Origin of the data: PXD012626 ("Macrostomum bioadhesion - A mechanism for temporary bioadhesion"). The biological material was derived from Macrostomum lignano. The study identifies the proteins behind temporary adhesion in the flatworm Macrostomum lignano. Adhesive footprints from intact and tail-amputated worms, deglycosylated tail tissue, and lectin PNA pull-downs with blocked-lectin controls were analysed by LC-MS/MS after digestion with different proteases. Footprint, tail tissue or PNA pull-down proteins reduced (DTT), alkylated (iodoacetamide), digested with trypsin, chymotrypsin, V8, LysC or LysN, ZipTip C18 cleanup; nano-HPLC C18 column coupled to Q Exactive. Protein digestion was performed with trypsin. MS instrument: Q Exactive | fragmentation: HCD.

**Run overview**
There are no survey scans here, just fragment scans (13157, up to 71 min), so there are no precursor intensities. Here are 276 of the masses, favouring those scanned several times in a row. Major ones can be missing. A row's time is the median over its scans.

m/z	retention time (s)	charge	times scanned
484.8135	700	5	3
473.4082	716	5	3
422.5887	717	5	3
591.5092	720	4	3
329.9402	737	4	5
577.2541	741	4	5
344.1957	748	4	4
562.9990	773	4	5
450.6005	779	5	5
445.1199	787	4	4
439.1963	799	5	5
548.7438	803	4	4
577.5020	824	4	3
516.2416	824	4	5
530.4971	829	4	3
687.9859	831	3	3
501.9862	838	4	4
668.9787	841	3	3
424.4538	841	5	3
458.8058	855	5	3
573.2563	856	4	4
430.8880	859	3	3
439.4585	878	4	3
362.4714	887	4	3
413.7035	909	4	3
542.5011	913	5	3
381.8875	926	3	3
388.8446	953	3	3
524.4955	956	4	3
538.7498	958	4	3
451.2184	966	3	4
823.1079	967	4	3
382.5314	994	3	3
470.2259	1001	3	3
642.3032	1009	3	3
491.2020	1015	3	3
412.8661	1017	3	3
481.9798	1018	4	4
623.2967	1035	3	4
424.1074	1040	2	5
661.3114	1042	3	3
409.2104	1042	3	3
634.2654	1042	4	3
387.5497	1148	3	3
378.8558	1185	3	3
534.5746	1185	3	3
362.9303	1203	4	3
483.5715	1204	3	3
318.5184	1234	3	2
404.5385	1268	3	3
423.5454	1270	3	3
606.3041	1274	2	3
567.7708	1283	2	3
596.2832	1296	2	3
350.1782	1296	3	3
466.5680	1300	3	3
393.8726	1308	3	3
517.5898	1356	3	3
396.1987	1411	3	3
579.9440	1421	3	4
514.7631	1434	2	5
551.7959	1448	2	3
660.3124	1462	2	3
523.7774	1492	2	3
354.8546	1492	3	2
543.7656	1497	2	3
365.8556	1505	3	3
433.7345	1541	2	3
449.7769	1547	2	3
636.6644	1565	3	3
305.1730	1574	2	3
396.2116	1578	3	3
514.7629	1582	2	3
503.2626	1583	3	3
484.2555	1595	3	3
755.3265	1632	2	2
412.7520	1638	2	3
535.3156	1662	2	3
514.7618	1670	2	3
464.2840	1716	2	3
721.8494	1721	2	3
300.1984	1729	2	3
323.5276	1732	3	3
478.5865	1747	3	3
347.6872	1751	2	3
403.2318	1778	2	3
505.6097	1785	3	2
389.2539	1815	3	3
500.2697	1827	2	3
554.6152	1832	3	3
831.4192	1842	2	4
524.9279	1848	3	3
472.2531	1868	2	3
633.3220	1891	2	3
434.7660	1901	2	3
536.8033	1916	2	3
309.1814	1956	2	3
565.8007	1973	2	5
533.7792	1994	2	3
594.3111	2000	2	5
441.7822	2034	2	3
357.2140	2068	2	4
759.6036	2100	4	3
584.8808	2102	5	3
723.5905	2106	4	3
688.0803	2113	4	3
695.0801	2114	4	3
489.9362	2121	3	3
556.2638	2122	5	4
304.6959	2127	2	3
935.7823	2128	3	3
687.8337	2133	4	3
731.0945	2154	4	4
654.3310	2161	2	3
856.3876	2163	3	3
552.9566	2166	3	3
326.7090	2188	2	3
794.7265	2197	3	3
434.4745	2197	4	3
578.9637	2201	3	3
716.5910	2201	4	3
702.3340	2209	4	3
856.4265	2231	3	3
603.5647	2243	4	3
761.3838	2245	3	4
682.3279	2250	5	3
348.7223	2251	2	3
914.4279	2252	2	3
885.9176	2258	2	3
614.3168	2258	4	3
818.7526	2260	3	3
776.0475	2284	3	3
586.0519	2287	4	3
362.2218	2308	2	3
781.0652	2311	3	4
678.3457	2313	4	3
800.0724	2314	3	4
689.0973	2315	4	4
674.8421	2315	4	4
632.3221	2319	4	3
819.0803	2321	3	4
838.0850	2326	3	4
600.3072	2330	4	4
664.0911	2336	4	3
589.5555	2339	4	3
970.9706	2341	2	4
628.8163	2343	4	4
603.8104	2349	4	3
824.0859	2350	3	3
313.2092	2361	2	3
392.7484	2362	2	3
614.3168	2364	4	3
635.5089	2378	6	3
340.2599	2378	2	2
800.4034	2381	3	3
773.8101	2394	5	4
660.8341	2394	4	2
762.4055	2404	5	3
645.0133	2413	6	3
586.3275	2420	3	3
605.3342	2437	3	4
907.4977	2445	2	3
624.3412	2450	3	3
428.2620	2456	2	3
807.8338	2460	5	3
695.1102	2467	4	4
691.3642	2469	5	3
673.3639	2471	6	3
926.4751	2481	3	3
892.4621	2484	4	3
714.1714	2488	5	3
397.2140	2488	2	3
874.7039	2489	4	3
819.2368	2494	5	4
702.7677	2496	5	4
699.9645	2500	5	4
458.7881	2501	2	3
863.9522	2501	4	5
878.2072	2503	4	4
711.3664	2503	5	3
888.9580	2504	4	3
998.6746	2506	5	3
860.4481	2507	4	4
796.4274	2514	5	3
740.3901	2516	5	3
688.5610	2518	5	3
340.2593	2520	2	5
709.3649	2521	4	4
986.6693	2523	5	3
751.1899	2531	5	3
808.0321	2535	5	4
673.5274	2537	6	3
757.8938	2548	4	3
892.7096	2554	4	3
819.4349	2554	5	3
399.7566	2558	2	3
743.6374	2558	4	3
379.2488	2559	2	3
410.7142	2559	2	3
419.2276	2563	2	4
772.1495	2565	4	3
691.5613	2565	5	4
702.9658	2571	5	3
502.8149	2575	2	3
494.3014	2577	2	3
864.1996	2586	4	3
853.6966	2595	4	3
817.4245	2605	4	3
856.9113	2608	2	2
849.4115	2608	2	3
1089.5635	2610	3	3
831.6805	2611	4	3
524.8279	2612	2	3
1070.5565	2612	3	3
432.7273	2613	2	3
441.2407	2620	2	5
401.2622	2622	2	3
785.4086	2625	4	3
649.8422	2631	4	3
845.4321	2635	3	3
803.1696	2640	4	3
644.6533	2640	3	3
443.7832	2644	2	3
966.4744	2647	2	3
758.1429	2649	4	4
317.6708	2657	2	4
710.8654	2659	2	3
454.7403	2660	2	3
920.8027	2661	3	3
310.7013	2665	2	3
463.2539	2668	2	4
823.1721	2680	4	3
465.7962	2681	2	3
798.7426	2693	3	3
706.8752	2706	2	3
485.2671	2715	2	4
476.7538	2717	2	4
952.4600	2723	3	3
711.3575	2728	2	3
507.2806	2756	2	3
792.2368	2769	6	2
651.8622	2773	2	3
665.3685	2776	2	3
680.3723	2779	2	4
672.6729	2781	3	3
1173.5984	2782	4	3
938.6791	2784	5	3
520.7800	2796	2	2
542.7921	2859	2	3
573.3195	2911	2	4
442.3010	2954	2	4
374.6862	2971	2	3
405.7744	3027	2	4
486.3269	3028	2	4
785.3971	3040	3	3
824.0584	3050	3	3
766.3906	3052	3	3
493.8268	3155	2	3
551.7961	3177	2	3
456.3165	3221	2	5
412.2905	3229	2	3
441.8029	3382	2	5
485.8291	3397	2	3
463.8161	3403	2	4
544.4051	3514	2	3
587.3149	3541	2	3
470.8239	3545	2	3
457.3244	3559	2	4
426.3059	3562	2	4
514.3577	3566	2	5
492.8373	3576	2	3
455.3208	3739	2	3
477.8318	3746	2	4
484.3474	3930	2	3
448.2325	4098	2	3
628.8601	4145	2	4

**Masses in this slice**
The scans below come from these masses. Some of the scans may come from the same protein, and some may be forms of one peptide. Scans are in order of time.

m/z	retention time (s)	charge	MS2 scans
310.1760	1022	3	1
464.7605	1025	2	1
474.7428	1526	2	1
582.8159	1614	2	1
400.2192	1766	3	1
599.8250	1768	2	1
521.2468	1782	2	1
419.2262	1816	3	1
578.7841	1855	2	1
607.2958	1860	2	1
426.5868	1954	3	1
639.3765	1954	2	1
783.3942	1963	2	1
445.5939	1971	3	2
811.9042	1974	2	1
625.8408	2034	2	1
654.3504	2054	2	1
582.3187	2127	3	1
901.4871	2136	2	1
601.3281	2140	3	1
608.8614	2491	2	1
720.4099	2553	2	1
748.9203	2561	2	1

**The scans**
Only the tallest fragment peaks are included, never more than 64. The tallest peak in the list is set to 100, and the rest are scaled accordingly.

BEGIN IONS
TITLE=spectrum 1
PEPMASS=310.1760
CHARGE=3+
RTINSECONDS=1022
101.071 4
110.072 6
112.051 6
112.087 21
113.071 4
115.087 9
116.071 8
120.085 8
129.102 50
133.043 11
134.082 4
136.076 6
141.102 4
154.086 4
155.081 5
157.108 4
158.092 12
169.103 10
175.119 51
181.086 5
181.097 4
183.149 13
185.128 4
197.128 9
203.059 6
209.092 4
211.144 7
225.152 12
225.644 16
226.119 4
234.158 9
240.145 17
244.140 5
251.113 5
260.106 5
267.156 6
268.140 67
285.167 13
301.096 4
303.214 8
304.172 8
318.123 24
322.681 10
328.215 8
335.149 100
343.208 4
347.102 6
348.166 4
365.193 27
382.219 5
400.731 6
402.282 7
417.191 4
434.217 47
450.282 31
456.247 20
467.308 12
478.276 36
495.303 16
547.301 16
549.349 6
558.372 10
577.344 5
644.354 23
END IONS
Explained peaks:
175.12  y1 +R
335.15  y2 +C[Carbamidomethyl]
434.22  y3 +V
547.30  y4 +L
644.35  y5 +P
322.68  y5 2+
400.73  y6 2+ +R
285.17  b2 +QR
382.22  b3 +P
495.30  b4 +L
157.11  y1-H2O
158.09  y1-NH3
318.12  y2-NH3
417.19  y3-NH3
267.16  b2-H2O
268.14  b2-NH3
134.08  b2-H2O 2+
365.19  b3-NH3
478.28  b4-NH3
577.34  b5-NH3
101.07  a1
467.31  a4
304.17  prec-H2O 3+
183.15  int. PL-CO
211.14  int. PL
260.11  int. VC[Carbamidomethyl]
112.09  imm(R-NH3)
133.04  imm(C(cam))
Peptide matches:
1. QRPLVC[Carbamidomethyl]R - secure, 99%

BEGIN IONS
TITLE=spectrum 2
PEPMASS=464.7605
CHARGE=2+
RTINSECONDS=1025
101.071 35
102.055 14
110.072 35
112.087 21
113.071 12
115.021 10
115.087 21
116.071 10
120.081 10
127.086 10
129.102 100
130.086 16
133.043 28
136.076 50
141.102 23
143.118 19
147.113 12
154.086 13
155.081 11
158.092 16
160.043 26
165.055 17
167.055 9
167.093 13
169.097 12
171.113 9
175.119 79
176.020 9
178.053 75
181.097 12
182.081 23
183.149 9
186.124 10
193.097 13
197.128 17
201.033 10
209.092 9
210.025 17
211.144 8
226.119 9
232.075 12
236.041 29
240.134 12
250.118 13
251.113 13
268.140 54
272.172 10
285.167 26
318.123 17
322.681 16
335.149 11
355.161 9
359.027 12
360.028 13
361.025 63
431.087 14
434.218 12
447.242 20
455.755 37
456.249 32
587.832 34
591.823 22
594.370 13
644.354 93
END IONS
The same neutral mass as scan 1, at another charge and at about the same time. The peaks in common include scan 1's b2, y1, y2, y3, y5 and y5 2+.
Explained peaks:
175.12  y1 +R
335.15  y2 +C[Carbamidomethyl]
434.22  y3 +V
644.35  y5 +PL
322.68  y5 2+
285.17  b2 +QR
594.37  b5 +PLV
158.09  y1-NH3
318.12  y2-NH3
268.14  b2-NH3
101.07  a1
455.76  prec-H2O 2+
456.25  prec-NH3 2+
112.09  imm(R-NH3)
133.04  imm(C(cam))
Peptide matches:
1. QRPLVC[Carbamidomethyl]R - probable, 90%

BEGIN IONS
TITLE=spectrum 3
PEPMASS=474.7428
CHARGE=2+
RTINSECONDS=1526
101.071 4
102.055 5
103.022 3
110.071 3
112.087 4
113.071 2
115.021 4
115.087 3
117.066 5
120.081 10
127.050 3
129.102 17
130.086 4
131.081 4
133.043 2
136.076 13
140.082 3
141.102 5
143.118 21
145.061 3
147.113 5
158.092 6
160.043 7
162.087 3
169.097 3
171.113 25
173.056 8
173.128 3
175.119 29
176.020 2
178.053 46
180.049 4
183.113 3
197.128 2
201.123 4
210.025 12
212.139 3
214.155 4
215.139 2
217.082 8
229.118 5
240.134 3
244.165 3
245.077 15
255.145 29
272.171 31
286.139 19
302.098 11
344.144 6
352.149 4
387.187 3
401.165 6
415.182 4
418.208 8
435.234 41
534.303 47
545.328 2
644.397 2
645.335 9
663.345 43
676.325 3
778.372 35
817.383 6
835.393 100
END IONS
Explained peaks:
175.12  y1 +R
272.17  y2 +P
435.23  y3 +Y
534.30  y4 +V
663.35  y5 +E
778.37  y6 +D
835.39  y7 +G
171.11  b2 +LG
286.14  b3 +D
415.18  b4 +E
158.09  y1-NH3
255.15  y2-NH3
645.34  y5-H2O
817.38  y7-H2O
143.12  a2
387.19  a4
145.06  int. GD-CO
173.06  int. GD
201.12  int. EV-CO
217.08  int. DE-CO
229.12  int. EV
245.08  int. DE
302.10  int. GDE
344.14  int. DEV
401.17  int. GDEV
102.06  imm(E)
112.09  imm(R-NH3)
136.08  imm(Y)
Peptide matches:
1. LGDEVYPR - secure, 99%

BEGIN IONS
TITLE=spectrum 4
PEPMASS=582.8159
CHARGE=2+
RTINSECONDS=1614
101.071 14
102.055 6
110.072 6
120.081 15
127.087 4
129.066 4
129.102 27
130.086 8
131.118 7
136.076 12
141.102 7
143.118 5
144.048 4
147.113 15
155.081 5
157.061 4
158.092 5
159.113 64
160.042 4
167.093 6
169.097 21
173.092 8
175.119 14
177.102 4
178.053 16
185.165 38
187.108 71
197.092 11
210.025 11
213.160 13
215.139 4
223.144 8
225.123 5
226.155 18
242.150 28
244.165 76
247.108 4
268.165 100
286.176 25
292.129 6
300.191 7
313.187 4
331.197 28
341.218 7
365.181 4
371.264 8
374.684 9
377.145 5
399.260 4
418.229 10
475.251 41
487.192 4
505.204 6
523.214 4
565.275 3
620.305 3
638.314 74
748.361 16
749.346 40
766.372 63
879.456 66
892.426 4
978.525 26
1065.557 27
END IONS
Explained peaks:
147.11  y1 +K
244.17  y2 +P
331.20  y3 +S
418.23  y4 +S
475.25  y5 +G
638.31  y6 +Y
766.37  y7 +Q
879.46  y8 +I
978.53  y9 +V
1065.56  y10 +S
187.11  b2 +VS
286.18  b3 +V
399.26  b4 +I
129.10  y1-H2O
130.09  y1-NH3
226.16  y2-H2O
313.19  y3-H2O
620.31  y6-H2O
748.36  y7-H2O
749.35  y7-NH3
374.68  y7-H2O 2+
169.10  b2-H2O
268.17  b3-H2O
159.11  a2
371.26  a4
185.17  int. VI-CO
213.16  int. VI
242.15  int. IQ
292.13  int. QY
300.19  int. SVI
341.22  int. VIQ
101.07  imm(Q)
136.08  imm(Y)
Peptide matches:
1. VSVIQYGSSPK - secure, 99%

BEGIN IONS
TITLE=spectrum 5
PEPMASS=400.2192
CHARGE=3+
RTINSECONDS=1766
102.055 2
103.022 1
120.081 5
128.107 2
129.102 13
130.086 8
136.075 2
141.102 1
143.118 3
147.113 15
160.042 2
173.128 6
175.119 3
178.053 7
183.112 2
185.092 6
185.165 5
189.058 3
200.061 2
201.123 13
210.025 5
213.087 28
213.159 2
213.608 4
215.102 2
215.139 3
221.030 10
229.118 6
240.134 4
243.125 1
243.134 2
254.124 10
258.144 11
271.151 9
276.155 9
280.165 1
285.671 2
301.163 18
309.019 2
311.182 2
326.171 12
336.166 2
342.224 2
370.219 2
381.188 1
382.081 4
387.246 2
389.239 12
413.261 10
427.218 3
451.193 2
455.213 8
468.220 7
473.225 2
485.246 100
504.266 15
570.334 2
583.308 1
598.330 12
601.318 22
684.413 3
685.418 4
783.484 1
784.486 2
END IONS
Explained peaks:
147.11  y1 +K
276.16  y2 +E
389.24  y3 +L
504.27  y4 +D
601.32  y5 +P
301.16  y5 2+
271.15  b2 +NR
370.22  b3 +V
485.25  b4 +D
243.13  b4 2+
598.33  b5 +L
129.10  y1-H2O
130.09  y1-NH3
258.14  y2-H2O
583.31  y5-H2O
254.12  b2-NH3
468.22  b4-NH3
342.22  a3
570.33  a5
185.09  int. PD-CO
201.12  int. DL-CO
213.09  int. PD
215.10  int. VD
215.14  int. LE-CO
229.12  int. DL
243.13  int. LE
326.17  int. DLP
455.21  int. PDLE
102.06  imm(E)
Peptide matches:
1. NRVDLPDLEK - secure, 99%

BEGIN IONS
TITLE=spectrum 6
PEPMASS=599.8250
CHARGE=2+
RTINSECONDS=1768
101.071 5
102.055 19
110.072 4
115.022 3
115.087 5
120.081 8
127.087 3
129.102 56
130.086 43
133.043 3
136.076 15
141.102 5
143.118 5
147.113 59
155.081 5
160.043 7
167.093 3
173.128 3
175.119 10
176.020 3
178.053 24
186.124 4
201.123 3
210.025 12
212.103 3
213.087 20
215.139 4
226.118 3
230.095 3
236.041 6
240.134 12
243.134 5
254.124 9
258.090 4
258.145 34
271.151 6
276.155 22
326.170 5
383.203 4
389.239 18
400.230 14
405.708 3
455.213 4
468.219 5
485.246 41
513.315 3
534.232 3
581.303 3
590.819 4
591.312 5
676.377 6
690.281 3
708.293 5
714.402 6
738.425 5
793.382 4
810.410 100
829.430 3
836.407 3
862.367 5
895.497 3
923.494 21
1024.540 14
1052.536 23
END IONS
Same neutral mass as scan 5, at another charge and at about the same time. Shared peaks include that scan's b2, b4, y1, y2 and y3.
Explained peaks:
147.11  y1 +K
276.16  y2 +E
389.24  y3 +L
714.40  y6 +LPD
829.43  y7 +D
271.15  b2 +NR
485.25  b4 +VD
810.41  b7 +LPD
405.71  b7 2+
923.49  b8 +L
1052.54  b9 +E
129.10  y1-H2O
130.09  y1-NH3
258.15  y2-H2O
254.12  b2-NH3
468.22  b4-NH3
581.30  b5-NH3
793.38  b7-NH3
895.50  a8
1024.54  a9
590.82  prec-H2O 2+
591.31  prec-NH3 2+
213.09  int. PD
215.14  int. LE-CO
243.13  int. LE
326.17  int. DLP
455.21  int. PDLE
102.06  imm(E)
Peptide matches:
1. NRVDLPDLEK - secure, 99%

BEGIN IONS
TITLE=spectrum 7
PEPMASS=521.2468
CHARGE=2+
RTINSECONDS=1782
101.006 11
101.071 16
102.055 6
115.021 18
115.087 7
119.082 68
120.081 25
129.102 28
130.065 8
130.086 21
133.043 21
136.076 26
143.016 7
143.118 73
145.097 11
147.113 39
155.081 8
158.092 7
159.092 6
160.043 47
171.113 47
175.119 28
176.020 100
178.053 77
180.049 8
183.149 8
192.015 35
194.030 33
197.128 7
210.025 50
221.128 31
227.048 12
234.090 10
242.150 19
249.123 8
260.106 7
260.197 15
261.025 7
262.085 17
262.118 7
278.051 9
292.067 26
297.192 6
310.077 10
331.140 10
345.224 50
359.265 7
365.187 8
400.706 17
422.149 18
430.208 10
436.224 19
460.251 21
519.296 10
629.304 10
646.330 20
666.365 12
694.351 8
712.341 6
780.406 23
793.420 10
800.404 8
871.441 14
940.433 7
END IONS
Explained peaks:
147.11  y1 +K
260.20  y2 +I
359.27  y3 +V
519.30  y4 +C[Carbamidomethyl]
666.37  y5 +F
780.41  y6 +N
940.43  y7 +C[Carbamidomethyl]
262.09  b2 +TC[Carbamidomethyl]
129.10  y1-H2O
130.09  y1-NH3
234.09  a2
120.08  imm(F)
133.04  imm(C(cam))
Peptide matches:
1. TC[Carbamidomethyl]NFC[Carbamidomethyl]VIK - probable, 90%

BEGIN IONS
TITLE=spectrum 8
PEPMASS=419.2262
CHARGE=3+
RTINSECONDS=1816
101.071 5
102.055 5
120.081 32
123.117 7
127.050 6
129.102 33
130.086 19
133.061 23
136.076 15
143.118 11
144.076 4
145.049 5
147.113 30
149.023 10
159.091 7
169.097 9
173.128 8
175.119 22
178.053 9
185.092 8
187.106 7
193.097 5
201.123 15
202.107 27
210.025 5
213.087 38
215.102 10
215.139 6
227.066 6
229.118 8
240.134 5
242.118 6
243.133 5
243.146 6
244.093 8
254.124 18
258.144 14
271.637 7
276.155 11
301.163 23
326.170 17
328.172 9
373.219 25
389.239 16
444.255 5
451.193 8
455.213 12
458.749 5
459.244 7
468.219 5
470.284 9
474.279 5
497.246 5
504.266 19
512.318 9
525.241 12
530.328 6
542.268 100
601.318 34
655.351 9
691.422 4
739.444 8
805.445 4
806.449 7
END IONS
Against scan 5, this peptide measures about 57.02 Da heavier. Shared peaks include scan 5's y1, y2, y3, y4, y5 and y5 2+. Shifted by that mass, divided by the ion's charge: scan 5's b2 to 328.17, b4 to 542.27, b4 2+ to 271.64, b5 to 655.35.
Explained peaks:
147.11  y1 +K
276.16  y2 +E
389.24  y3 +L
504.27  y4 +D
601.32  y5 +P
301.16  y5 2+
328.17  b2 +[Carbamidomethyl]-NR
542.27  b4 +VD
271.64  b4 2+
655.35  b5 +L
129.10  y1-H2O
130.09  y1-NH3
258.14  y2-H2O
525.24  b4-NH3
144.08  a1
326.17  int. DLP
455.21  int. PDLE
102.06  imm(E)
Peptide matches:
1. [Carbamidomethyl]-NRVDLPDLEK - uncertain, 55%
2. NRVD[Carbamidomethyl]LPDLEK - outside chance, 10%
3. other - outside chance, 35%

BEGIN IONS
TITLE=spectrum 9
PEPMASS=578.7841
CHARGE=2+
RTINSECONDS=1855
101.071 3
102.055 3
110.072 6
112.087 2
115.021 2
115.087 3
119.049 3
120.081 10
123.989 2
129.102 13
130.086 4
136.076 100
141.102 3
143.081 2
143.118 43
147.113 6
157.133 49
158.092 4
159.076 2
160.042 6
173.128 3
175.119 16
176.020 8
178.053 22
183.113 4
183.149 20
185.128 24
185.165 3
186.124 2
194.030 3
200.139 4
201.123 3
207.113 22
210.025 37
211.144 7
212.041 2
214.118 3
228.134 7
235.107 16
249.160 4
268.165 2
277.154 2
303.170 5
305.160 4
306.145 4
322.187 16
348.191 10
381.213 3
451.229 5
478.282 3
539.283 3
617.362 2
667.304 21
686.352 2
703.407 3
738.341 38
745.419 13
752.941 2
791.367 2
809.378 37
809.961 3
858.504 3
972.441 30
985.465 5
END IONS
Explained peaks:
175.12  y1 +R
322.19  y2 +F
451.23  y3 +E
667.30  y5 +SE
738.34  y6 +A
809.38  y7 +A
972.44  y8 +Y
185.13  b2 +AL
348.19  b3 +Y
158.09  y1-NH3
305.16  y2-NH3
791.37  y7-H2O
157.13  a2
115.09  int. AA-CO
143.08  int. AA
159.08  int. AS
207.11  int. YA-CO
235.11  int. YA
249.16  int. LY-CO
277.15  int. LY
306.15  int. YAA
102.06  imm(E)
112.09  imm(R-NH3)
120.08  imm(F)
136.08  imm(Y)
Peptide matches:
1. ALYAASEEFR - secure, 99%

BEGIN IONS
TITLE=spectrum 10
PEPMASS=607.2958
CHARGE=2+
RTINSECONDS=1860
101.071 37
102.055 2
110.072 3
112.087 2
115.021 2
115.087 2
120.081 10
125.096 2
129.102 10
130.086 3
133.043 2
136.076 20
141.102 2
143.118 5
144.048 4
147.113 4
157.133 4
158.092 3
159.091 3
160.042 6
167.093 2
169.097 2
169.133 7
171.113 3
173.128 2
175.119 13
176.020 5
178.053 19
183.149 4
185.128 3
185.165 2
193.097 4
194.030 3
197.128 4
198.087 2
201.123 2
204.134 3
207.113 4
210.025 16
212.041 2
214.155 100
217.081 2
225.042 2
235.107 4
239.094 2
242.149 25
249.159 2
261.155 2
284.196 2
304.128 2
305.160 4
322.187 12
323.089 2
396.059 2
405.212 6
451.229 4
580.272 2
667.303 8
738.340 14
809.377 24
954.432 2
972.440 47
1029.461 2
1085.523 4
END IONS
Compared with scan 9, the neutral mass is about 57.02 Da heavier. The peaks in common include that scan's y1, y2, y3, y5, y6, y7 and y8. Moved by the same mass: that scan's b2 to 242.15, b3 to 405.21.
Explained peaks:
175.12  y1 +R
322.19  y2 +F
451.23  y3 +E
580.27  y4 +E
667.30  y5 +S
738.34  y6 +A
809.38  y7 +A
972.44  y8 +Y
1085.52  y9 +L
242.15  b2 +[Carbamidomethyl]-AL
405.21  b3 +Y
158.09  y1-NH3
305.16  y2-NH3
954.43  y8-H2O
101.07  a1
214.16  a2
207.11  int. YA-CO
217.08  int. SE
235.11  int. YA
102.06  imm(E)
112.09  imm(R-NH3)
120.08  imm(F)
136.08  imm(Y)
Peptide matches:
1. [Carbamidomethyl]-ALYAASEEFR - probable, 85%
2. other - outside chance, 15%

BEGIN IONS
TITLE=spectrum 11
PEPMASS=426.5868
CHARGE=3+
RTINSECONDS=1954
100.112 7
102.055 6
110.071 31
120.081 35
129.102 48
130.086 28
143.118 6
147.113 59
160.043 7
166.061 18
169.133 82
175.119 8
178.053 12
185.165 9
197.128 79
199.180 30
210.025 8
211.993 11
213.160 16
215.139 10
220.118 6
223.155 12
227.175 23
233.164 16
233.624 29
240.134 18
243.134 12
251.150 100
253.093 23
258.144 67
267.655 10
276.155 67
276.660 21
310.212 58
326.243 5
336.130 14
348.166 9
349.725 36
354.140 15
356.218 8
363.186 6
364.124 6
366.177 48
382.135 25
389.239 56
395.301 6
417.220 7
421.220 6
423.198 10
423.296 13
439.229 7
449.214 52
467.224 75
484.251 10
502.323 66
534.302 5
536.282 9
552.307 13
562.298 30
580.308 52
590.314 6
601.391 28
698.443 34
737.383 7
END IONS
Explained peaks:
147.11  y1 +K
276.16  y2 +E
389.24  y3 +I
502.32  y4 +I
601.39  y5 +V
698.44  y6 +P
349.73  y6 2+
251.15  b2 +LH
366.18  b3 +D
467.22  b4 +T
580.31  b5 +I
129.10  y1-H2O
130.09  y1-NH3
258.14  y2-H2O
348.17  b3-H2O
449.21  b4-H2O
562.30  b5-H2O
223.16  a2
439.23  a4
169.13  int. PV-CO
185.17  int. VI-CO
197.13  int. PV
199.18  int. II-CO
213.16  int. VI
215.14  int. TI
227.18  int. II
243.13  int. IE
253.09  int. HD
310.21  int. IPV
326.24  int. VII
336.13  int. HDT-H2O
354.14  int. HDT
356.22  int. IIE
423.30  int. IPVI
102.06  imm(E)
110.07  imm(H)
Peptide matches:
1. LHDTIPVIIEK - secure, 99%

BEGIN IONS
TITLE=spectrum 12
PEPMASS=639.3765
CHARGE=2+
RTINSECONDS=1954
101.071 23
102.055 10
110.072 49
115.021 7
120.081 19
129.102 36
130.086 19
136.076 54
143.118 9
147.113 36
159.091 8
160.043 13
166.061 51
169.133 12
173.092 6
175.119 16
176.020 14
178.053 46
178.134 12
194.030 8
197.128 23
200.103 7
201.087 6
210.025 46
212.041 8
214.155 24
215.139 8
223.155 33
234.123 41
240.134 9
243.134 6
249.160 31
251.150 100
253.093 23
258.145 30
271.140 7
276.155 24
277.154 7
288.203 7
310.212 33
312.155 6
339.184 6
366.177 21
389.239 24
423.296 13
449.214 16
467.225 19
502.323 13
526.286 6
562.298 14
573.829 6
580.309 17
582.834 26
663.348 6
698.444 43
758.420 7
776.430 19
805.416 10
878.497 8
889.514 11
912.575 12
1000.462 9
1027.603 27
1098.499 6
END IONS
The same neutral mass as scan 11, at another charge and at about the same time. The peaks in common include that scan's b3, b4, b5, y1, y2, y3, y4 and y6.
Explained peaks:
147.11  y1 +K
276.16  y2 +E
389.24  y3 +I
502.32  y4 +I
698.44  y6 +PV
912.58  y8 +TI
1027.60  y9 +D
582.83  y10 2+ +H
251.15  b2 +LH
366.18  b3 +D
467.23  b4 +T
580.31  b5 +I
339.18  b6 2+ +P
776.43  b7 +V
889.51  b8 +I
129.10  y1-H2O
130.09  y1-NH3
258.15  y2-H2O
573.83  y10-H2O 2+
449.21  b4-H2O
562.30  b5-H2O
758.42  b7-H2O
223.16  a2
169.13  int. PV-CO
197.13  int. PV
215.14  int. TI
243.13  int. IE
253.09  int. HD
310.21  int. IPV
423.30  int. IPVI
102.06  imm(E)
110.07  imm(H)
Peptide matches:
1. LHDTIPVIIEK - secure, 99%

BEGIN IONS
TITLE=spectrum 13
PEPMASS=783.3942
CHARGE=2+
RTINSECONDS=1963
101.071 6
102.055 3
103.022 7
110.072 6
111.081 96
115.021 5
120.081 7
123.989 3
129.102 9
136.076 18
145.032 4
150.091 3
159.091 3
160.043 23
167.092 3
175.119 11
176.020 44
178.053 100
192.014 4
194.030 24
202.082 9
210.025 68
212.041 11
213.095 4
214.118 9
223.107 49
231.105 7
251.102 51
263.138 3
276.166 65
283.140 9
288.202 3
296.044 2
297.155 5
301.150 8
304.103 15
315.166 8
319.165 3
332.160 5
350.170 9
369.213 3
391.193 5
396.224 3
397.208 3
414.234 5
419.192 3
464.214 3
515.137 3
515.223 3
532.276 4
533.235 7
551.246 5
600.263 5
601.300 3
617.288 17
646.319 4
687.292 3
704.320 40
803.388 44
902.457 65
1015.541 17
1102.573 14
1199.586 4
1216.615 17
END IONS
Explained peaks:
175.12  y1 +R
276.17  y2 +T
391.19  y3 +D
617.29  y5 +PE
704.32  y6 +S
803.39  y7 +V
902.46  y8 +V
1015.54  y9 +I
1102.57  y10 +S
1216.62  y11 +N
251.10  b2 +SY
350.17  b3 +V
464.21  b4 +N
551.25  b5 +S
600.26  y5-NH3
687.29  y6-NH3
1199.59  y11-NH3
332.16  b3-H2O
533.24  b5-H2O
646.32  b6-H2O
223.11  a2
202.08  int. NS
214.12  int. VN
263.14  int. YV
283.14  int. VNS-H2O
297.16  int. NSI-H2O
301.15  int. VNS
315.17  int. NSI
414.23  int. VNSI
102.06  imm(E)
136.08  imm(Y)
Peptide matches:
1. SYVNSIVVSPEDTR - secure, 99%

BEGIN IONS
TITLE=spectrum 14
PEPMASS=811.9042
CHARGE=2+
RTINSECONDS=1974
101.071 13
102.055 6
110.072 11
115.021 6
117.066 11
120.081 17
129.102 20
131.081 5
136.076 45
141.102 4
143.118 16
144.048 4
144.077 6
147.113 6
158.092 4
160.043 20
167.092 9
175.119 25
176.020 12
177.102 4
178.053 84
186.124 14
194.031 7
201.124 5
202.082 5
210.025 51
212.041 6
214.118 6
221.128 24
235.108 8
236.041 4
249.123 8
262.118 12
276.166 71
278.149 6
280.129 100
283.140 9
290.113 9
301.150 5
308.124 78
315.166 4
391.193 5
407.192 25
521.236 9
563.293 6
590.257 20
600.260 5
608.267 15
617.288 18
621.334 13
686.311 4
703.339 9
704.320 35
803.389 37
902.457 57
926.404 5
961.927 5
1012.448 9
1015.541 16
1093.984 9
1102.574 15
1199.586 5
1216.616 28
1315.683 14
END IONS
Compared with scan 13, this peptide measures about 57.02 Da heavier. Recurring here: scan 13's y3, y5, y6, y7, y8, y9, y10 and y11. Shifted by that mass: that scan's b2 to 308.12, b3 to 407.19, b4 to 521.24, b5 to 608.27.
Explained peaks:
175.12  y1 +R
276.17  y2 +T
391.19  y3 +D
617.29  y5 +PE
704.32  y6 +S
803.39  y7 +V
902.46  y8 +V
1015.54  y9 +I
1102.57  y10 +S
1216.62  y11 +N
1315.68  y12 +V
308.12  b2 +[Carbamidomethyl]-SY
407.19  b3 +V
521.24  b4 +N
608.27  b5 +S
158.09  y1-NH3
600.26  y5-NH3
686.31  y6-H2O
1199.59  y11-NH3
290.11  b2-H2O
590.26  b5-H2O
703.34  b6-H2O
117.07  a1
280.13  a2
186.12  int. VN-CO
201.12  int. SI
202.08  int. NS
214.12  int. VN
283.14  int. VNS-H2O
301.15  int. VNS
315.17  int. NSI
102.06  imm(E)
136.08  imm(Y)
Peptide matches:
1. [Carbamidomethyl]-SYVNSIVVSPEDTR - favoured, 70%
2. other - outside chance, 30%

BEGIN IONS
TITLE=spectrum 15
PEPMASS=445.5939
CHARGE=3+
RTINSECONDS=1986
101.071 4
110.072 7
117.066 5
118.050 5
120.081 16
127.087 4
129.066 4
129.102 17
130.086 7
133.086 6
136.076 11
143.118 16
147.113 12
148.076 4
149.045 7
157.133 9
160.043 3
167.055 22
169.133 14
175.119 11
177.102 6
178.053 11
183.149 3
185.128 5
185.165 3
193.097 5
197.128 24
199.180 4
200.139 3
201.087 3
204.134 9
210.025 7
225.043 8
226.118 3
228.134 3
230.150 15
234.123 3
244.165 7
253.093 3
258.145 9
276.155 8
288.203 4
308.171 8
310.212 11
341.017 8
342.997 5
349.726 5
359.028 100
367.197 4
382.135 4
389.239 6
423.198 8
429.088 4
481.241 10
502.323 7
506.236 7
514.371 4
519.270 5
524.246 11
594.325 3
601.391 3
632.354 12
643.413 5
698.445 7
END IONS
Against scan 11, the neutral mass is about 57.02 Da heavier. Recurring here: scan 11's y1, y2, y3, y4, y5, y6 and y6 2+. Moved by the same mass: scan 11's b2 to 308.17, b3 to 423.20, b4 to 524.25.
Explained peaks:
147.11  y1 +K
276.16  y2 +E
389.24  y3 +I
502.32  y4 +I
601.39  y5 +V
698.45  y6 +P
349.73  y6 2+
308.17  b2 +[Carbamidomethyl]-LH
423.20  b3 +D
524.25  b4 +T
129.10  y1-H2O
130.09  y1-NH3
258.15  y2-H2O
506.24  b4-H2O
143.12  a1
310.21  int. IPV
110.07  imm(H)
Peptide matches:
1. [Carbamidomethyl]-LHDTIPVIIEK - uncertain, 50%
2. LH[Carbamidomethyl]DTIPVIIEK - outside chance, 20%
3. other - outside chance, 30%

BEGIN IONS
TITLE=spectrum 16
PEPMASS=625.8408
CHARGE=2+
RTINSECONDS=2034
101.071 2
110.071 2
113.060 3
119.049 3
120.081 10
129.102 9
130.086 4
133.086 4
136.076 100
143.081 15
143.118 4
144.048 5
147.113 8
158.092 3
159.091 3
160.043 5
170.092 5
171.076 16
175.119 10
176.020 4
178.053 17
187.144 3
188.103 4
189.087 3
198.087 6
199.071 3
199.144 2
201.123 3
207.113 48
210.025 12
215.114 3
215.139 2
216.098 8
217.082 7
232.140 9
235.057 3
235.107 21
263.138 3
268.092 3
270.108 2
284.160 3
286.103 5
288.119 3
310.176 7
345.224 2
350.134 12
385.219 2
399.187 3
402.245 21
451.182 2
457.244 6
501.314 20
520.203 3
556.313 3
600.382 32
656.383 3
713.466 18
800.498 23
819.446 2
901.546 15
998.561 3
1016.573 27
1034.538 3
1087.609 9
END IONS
Explained peaks:
175.12  y1 +R
232.14  y2 +G
345.22  y3 +I
402.25  y4 +G
501.31  y5 +V
600.38  y6 +V
713.47  y7 +I
800.50  y8 +S
901.55  y9 +T
1016.57  y10 +D
1087.61  y11 +A
235.11  b2 +YA
350.13  b3 +D
451.18  b4 +T
158.09  y1-NH3
215.11  y2-NH3
385.22  y4-NH3
998.56  y10-H2O
520.20  b5-H2O
207.11  a2
171.08  int. TS-H2O
189.09  int. TS
199.07  int. DT-H2O
199.14  int. VV
201.12  int. SI
217.08  int. DT
270.11  int. ADT-H2O
288.12  int. ADT
136.08  imm(Y)
Peptide matches:
1. YADTSIVVGIGR - secure, 99%

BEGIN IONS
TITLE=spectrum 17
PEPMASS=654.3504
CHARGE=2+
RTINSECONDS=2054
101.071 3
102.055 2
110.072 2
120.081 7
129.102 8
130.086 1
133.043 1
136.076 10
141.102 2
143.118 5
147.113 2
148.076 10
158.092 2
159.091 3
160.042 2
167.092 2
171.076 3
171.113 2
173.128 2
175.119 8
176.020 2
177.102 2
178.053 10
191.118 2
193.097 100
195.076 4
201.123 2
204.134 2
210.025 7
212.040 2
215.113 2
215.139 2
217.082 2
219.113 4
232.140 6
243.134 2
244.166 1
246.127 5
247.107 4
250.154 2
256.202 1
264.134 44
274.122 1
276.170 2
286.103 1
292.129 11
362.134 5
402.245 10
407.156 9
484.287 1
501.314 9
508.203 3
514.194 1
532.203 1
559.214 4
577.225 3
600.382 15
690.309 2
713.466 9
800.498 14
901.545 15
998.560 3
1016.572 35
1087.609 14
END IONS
Relative to scan 16, this peptide measures about 57.02 Da heavier. Shared peaks include that scan's y4, y5, y6, y7, y8, y9, y10 and y11. Moved by the same mass: that scan's b2 to 292.13, b3 to 407.16, b4 to 508.20.
Explained peaks:
175.12  y1 +R
232.14  y2 +G
402.25  y4 +GI
501.31  y5 +V
600.38  y6 +V
713.47  y7 +I
800.50  y8 +S
901.55  y9 +T
1016.57  y10 +D
1087.61  y11 +A
292.13  b2 +[Carbamidomethyl]-YA
407.16  b3 +D
508.20  b4 +T
158.09  y1-NH3
215.11  y2-NH3
484.29  y5-NH3
998.56  y10-H2O
274.12  b2-H2O
577.23  b5-H2O
690.31  b6-H2O
193.10  a1
264.13  a2
143.12  int. GI-CO
171.11  int. GI
173.13  int. SI-CO
201.12  int. SI
217.08  int. DT
136.08  imm(Y)
Peptide matches:
1. [Carbamidomethyl]-YADTSIVVGIGR - probable, 85%
2. other - outside chance, 15%

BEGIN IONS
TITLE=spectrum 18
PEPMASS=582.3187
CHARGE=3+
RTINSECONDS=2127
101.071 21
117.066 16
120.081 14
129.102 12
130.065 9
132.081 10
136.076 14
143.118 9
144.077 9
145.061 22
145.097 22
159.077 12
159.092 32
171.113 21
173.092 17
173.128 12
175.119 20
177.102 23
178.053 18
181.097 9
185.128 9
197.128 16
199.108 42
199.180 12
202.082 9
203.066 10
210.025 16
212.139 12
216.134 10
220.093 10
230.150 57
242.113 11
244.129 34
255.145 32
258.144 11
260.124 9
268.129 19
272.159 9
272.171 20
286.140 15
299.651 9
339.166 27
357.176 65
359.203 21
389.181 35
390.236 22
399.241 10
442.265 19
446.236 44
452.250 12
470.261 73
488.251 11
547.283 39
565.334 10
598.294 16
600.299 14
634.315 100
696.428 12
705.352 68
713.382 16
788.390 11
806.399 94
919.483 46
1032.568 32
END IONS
Explained peaks:
175.12  y1 +R
272.17  y2 +P
359.20  y3 +S
446.24  y4 +S
547.28  y5 +T
634.32  y6 +S
705.35  y7 +A
806.40  y8 +T
919.48  y9 +I
1032.57  y10 +I
145.06  b2 +SG
244.13  b3 +V
600.30  b7
713.38  b8 +I
255.15  y2-NH3
788.39  y8-H2O
117.07  a2
216.13  a3
145.10  int. TA-CO
159.08  int. SA
171.11  int. PT-CO
173.09  int. TA
181.10  int. PT-H2O
185.13  int. AI
197.13  int. VP
199.11  int. PT
242.11  int. TSA-H2O
260.12  int. TSA
268.13  int. PTS-H2O
272.16  int. SAI
286.14  int. PTS
357.18  int. PTSA
470.26  int. PTSAI
Peptide matches:
1. SGVPTSAIIITASTSSPR - secure, 99%

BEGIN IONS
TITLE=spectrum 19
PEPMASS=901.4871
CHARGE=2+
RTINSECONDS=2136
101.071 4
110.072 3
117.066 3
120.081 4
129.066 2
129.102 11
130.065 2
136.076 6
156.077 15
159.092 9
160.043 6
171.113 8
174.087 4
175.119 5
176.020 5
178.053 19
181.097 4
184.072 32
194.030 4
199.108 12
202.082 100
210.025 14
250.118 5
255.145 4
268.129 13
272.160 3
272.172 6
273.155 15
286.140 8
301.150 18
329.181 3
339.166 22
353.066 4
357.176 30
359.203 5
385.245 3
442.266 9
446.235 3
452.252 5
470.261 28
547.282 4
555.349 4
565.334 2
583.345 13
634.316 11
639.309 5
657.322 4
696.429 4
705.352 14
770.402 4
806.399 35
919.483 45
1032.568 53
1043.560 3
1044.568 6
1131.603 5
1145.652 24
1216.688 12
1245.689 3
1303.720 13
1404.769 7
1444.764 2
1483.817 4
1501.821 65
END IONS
Against scan 18, the neutral mass is about 57.03 Da heavier. The peaks in common include scan 18's y3, y4, y5, y6, y7, y8, y9 and y10. Moved by the same mass: that scan's b2 to 202.08, b3 to 301.15, b7 to 657.32, b8 to 770.40.
Explained peaks:
175.12  y1 +R
272.17  y2 +P
359.20  y3 +S
446.24  y4 +S
547.28  y5 +T
634.32  y6 +S
705.35  y7 +A
806.40  y8 +T
919.48  y9 +I
1032.57  y10 +I
1145.65  y11 +I
1216.69  y12 +A
1303.72  y13 +S
1404.77  y14 +T
1501.82  y15 +P
202.08  b2 +[Carbamidomethyl]-SG
301.15  b3 +V
657.32  b7
770.40  b8 +I
255.15  y2-NH3
1483.82  y15-H2O
184.07  b2-H2O
639.31  b7-H2O
117.07  a1
174.09  a2
273.16  a3
171.11  int. PT-CO
181.10  int. PT-H2O
199.11  int. PT
268.13  int. PTS-H2O
272.16  int. SAI
286.14  int. PTS
357.18  int. PTSA
385.25  int. SAII
470.26  int. PTSAI
583.35  int. PTSAII
Peptide matches:
1. [Carbamidomethyl]-SGVPTSAIIITASTSSPR - favoured, 75%
2. other - outside chance, 25%

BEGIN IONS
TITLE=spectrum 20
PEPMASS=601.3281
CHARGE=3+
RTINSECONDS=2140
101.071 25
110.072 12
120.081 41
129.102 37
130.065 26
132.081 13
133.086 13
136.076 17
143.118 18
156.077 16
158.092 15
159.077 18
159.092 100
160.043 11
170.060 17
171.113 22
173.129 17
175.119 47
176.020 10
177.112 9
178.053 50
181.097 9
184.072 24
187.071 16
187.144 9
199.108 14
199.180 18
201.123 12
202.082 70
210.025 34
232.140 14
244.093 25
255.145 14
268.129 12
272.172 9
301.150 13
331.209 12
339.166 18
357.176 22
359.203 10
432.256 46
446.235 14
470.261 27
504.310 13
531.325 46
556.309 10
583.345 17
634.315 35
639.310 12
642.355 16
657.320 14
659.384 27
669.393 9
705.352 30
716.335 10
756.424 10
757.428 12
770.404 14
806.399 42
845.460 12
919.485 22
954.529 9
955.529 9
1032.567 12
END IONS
Compared with scan 18, the neutral mass is about 57.03 Da heavier. Shared peaks include that scan's y2, y3, y4, y6, y7, y8, y9 and y10. Moved by the same mass: that scan's b2 to 202.08, b3 to 301.15, b7 to 657.32, b8 to 770.40.
Explained peaks:
175.12  y1 +R
272.17  y2 +P
359.20  y3 +S
446.24  y4 +S
634.32  y6 +ST
705.35  y7 +A
806.40  y8 +T
919.49  y9 +I
1032.57  y10 +I
202.08  b2 +[Carbamidomethyl]-SG
301.15  b3 +V
657.32  b7
770.40  b8 +I
158.09  y1-NH3
255.15  y2-NH3
184.07  b2-H2O
639.31  b7-H2O
357.18  int. PTSA
470.26  int. PTSAI
583.35  int. PTSAII
Peptide matches:
1. [Carbamidomethyl]-SGVPTSAIIITASTSSPR - favoured, 75%
2. other - outside chance, 25%

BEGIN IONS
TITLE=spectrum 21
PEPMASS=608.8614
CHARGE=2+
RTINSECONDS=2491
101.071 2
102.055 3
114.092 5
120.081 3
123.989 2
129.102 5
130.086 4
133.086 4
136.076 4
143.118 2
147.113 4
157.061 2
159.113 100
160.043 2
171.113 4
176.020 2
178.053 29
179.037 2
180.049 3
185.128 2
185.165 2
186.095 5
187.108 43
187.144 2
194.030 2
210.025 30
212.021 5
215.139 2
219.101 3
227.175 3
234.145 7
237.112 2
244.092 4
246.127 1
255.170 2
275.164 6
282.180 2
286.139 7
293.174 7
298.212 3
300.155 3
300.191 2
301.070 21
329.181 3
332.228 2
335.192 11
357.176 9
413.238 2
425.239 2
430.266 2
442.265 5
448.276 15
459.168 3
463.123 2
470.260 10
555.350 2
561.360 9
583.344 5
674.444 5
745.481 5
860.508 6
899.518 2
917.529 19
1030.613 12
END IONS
Explained peaks:
147.11  y1 +K
234.15  y2 +S
335.19  y3 +T
448.28  y4 +L
561.36  y5 +I
674.44  y6 +L
745.48  y7 +A
860.51  y8 +D
917.53  y9 +G
1030.61  y10 +L
187.11  b2 +SV
300.19  b3 +L
129.10  y1-H2O
130.09  y1-NH3
430.27  y4-H2O
899.52  y9-H2O
282.18  b3-H2O
159.11  a2
143.12  int. LG-CO
171.11  int. LG
185.13  int. AL
187.14  int. LT-CO
215.14  int. LT
227.18  int. LI
244.09  int. GDA
286.14  int. LGD
298.21  int. ALI
300.16  int. DAL
357.18  int. LGDA
413.24  int. DALI
Peptide matches:
1. SVLGDALILTSK - secure, 99%

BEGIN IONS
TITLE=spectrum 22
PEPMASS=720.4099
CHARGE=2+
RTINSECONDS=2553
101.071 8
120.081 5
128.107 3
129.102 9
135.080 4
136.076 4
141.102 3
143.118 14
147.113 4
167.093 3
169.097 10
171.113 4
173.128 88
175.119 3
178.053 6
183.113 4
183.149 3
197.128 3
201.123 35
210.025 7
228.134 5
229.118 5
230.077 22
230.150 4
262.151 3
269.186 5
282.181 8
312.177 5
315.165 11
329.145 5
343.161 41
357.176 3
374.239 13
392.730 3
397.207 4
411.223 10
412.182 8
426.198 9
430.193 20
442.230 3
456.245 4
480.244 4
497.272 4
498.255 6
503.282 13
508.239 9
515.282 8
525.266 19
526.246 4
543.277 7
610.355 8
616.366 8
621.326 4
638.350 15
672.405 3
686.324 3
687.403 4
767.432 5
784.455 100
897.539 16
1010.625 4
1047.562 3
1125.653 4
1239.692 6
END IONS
Explained peaks:
147.11  y1 +K
374.24  y3 +NL
503.28  y4 +E
616.37  y5 +I
687.40  y6 +A
784.46  y7 +P
392.73  y7 2+
897.54  y8 +I
1010.63  y9 +L
1125.65  y10 +D
1239.69  y11 +N
201.12  b2 +TV
315.17  b3 +N
430.19  b4 +D
543.28  b5 +L
129.10  y1-H2O
767.43  y7-NH3
183.11  b2-H2O
412.18  b4-H2O
525.27  b5-H2O
526.25  b5-NH3
638.35  b6-H2O
173.13  a2
515.28  a5
141.10  int. PA-CO
169.10  int. PA
228.13  int. NL
229.12  int. DL
230.08  int. ND
282.18  int. IPA
329.15  int. VND
343.16  int. NDL
357.18  int. IEN
411.22  int. PAIE
442.23  int. VNDL
456.25  int. NDLI
Peptide matches:
1. TVNDLIPAIENLK - secure, 99%

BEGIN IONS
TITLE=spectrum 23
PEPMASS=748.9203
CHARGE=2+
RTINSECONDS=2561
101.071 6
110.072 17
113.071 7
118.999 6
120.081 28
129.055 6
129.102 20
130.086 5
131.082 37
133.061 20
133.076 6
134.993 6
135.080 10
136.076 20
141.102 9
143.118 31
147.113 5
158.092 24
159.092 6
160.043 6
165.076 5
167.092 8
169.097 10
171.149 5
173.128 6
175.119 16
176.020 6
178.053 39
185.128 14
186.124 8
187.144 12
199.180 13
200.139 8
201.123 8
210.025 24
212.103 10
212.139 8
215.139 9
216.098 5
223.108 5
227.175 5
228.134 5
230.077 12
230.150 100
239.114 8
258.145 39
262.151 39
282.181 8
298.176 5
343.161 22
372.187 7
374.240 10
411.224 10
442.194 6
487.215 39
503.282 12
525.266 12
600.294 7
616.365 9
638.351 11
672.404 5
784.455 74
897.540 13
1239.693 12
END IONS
Relative to scan 22, the neutral mass is about 57.02 Da heavier. The peaks in common include scan 22's y1, y3, y4, y5, y7, y8 and y11. Moved by the same mass: that scan's b2 to 258.15, b3 to 372.19, b4 to 487.22, b5 to 600.29.
Explained peaks:
147.11  y1 +K
374.24  y3 +NL
503.28  y4 +E
616.37  y5 +I
784.46  y7 +PA
897.54  y8 +I
1239.69  y11 +NDL
258.15  b2 +[Carbamidomethyl]-TV
372.19  b3 +N
487.22  b4 +D
600.29  b5 +L
129.10  y1-H2O
130.09  y1-NH3
131.08  a1
230.15  a2
282.18  int. IPA
343.16  int. NDL
411.22  int. PAIE
525.27  int. PAIEN
638.35  int. PAIENL
Peptide matches:
1. [Carbamidomethyl]-TVNDLIPAIENLK - favoured, 70%
2. other - outside chance, 30%

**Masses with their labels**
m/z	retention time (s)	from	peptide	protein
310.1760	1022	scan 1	QRPLVC[Carbamidomethyl]R	VWFA domain-containing protein (A0A1I8G8D6)
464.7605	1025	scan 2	QRPLVC[Carbamidomethyl]R	VWFA domain-containing protein (A0A1I8G8D6)
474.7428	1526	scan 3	LGDEVYPR	VWFA domain-containing protein (A0A1I8G8D6)
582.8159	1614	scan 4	VSVIQYGSSPK	VWFA domain-containing protein (A0A1I8G8D6)
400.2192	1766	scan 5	NRVDLPDLEK	VWFA domain-containing protein (A0A1I8G8D6)
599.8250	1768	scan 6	NRVDLPDLEK	VWFA domain-containing protein (A0A1I8G8D6)
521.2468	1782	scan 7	TC[Carbamidomethyl]NFC[Carbamidomethyl]VIK	VWFA domain-containing protein (A0A1I8G8D6)
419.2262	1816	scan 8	[Carbamidomethyl]-NRVDLPDLEK (uncertain)	VWFA domain-containing protein (A0A1I8G8D6), if the peptide is right
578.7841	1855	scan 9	ALYAASEEFR	VWFA domain-containing protein (A0A1I8G8D6)
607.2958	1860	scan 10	[Carbamidomethyl]-ALYAASEEFR	VWFA domain-containing protein (A0A1I8G8D6)
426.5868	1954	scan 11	LHDTIPVIIEK	VWFA domain-containing protein (A0A1I8G8D6)
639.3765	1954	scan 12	LHDTIPVIIEK	VWFA domain-containing protein (A0A1I8G8D6)
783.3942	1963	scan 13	SYVNSIVVSPEDTR	VWFA domain-containing protein (A0A1I8G8D6)
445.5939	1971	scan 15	[Carbamidomethyl]-LHDTIPVIIEK (uncertain)	VWFA domain-containing protein (A0A1I8G8D6), if the peptide is right
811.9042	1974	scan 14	[Carbamidomethyl]-SYVNSIVVSPEDTR (uncertain)	VWFA domain-containing protein (A0A1I8G8D6), if the peptide is right
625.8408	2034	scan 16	YADTSIVVGIGR	VWFA domain-containing protein (A0A1I8G8D6)
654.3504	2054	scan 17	[Carbamidomethyl]-YADTSIVVGIGR	VWFA domain-containing protein (A0A1I8G8D6)
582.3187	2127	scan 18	SGVPTSAIIITASTSSPR	VWFA domain-containing protein (A0A1I8G8D6)
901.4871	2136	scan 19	[Carbamidomethyl]-SGVPTSAIIITASTSSPR (uncertain)	VWFA domain-containing protein (A0A1I8G8D6), if the peptide is right
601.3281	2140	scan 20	[Carbamidomethyl]-SGVPTSAIIITASTSSPR (uncertain)	VWFA domain-containing protein (A0A1I8G8D6), if the peptide is right
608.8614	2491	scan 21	SVLGDALILTSK	VWFA domain-containing protein (A0A1I8G8D6)
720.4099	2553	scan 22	TVNDLIPAIENLK	VWFA domain-containing protein (A0A1I8G8D6)
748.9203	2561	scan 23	[Carbamidomethyl]-TVNDLIPAIENLK (uncertain)	VWFA domain-containing protein (A0A1I8G8D6), if the peptide is right

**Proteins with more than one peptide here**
- Scans 1, 2, 3, 4, 5, 6, 7, 9, 10, 11, 12, 13, 16, 17, 18, 21 and 22: 12 peptides of VWFA domain-containing protein (A0A1I8G8D6). These scans cover residues 3445-3452, 3500-3510, 3515-3522, 3543-3552, 3587-3598, 3726-3739, 3760-3772, 3779-3790, 3864-3874, 3911-3928, 3954-3963 and 3998-4004 of its 6131 residues. Scans 8, 14, 15, 19, 20 and 23 may belong here too.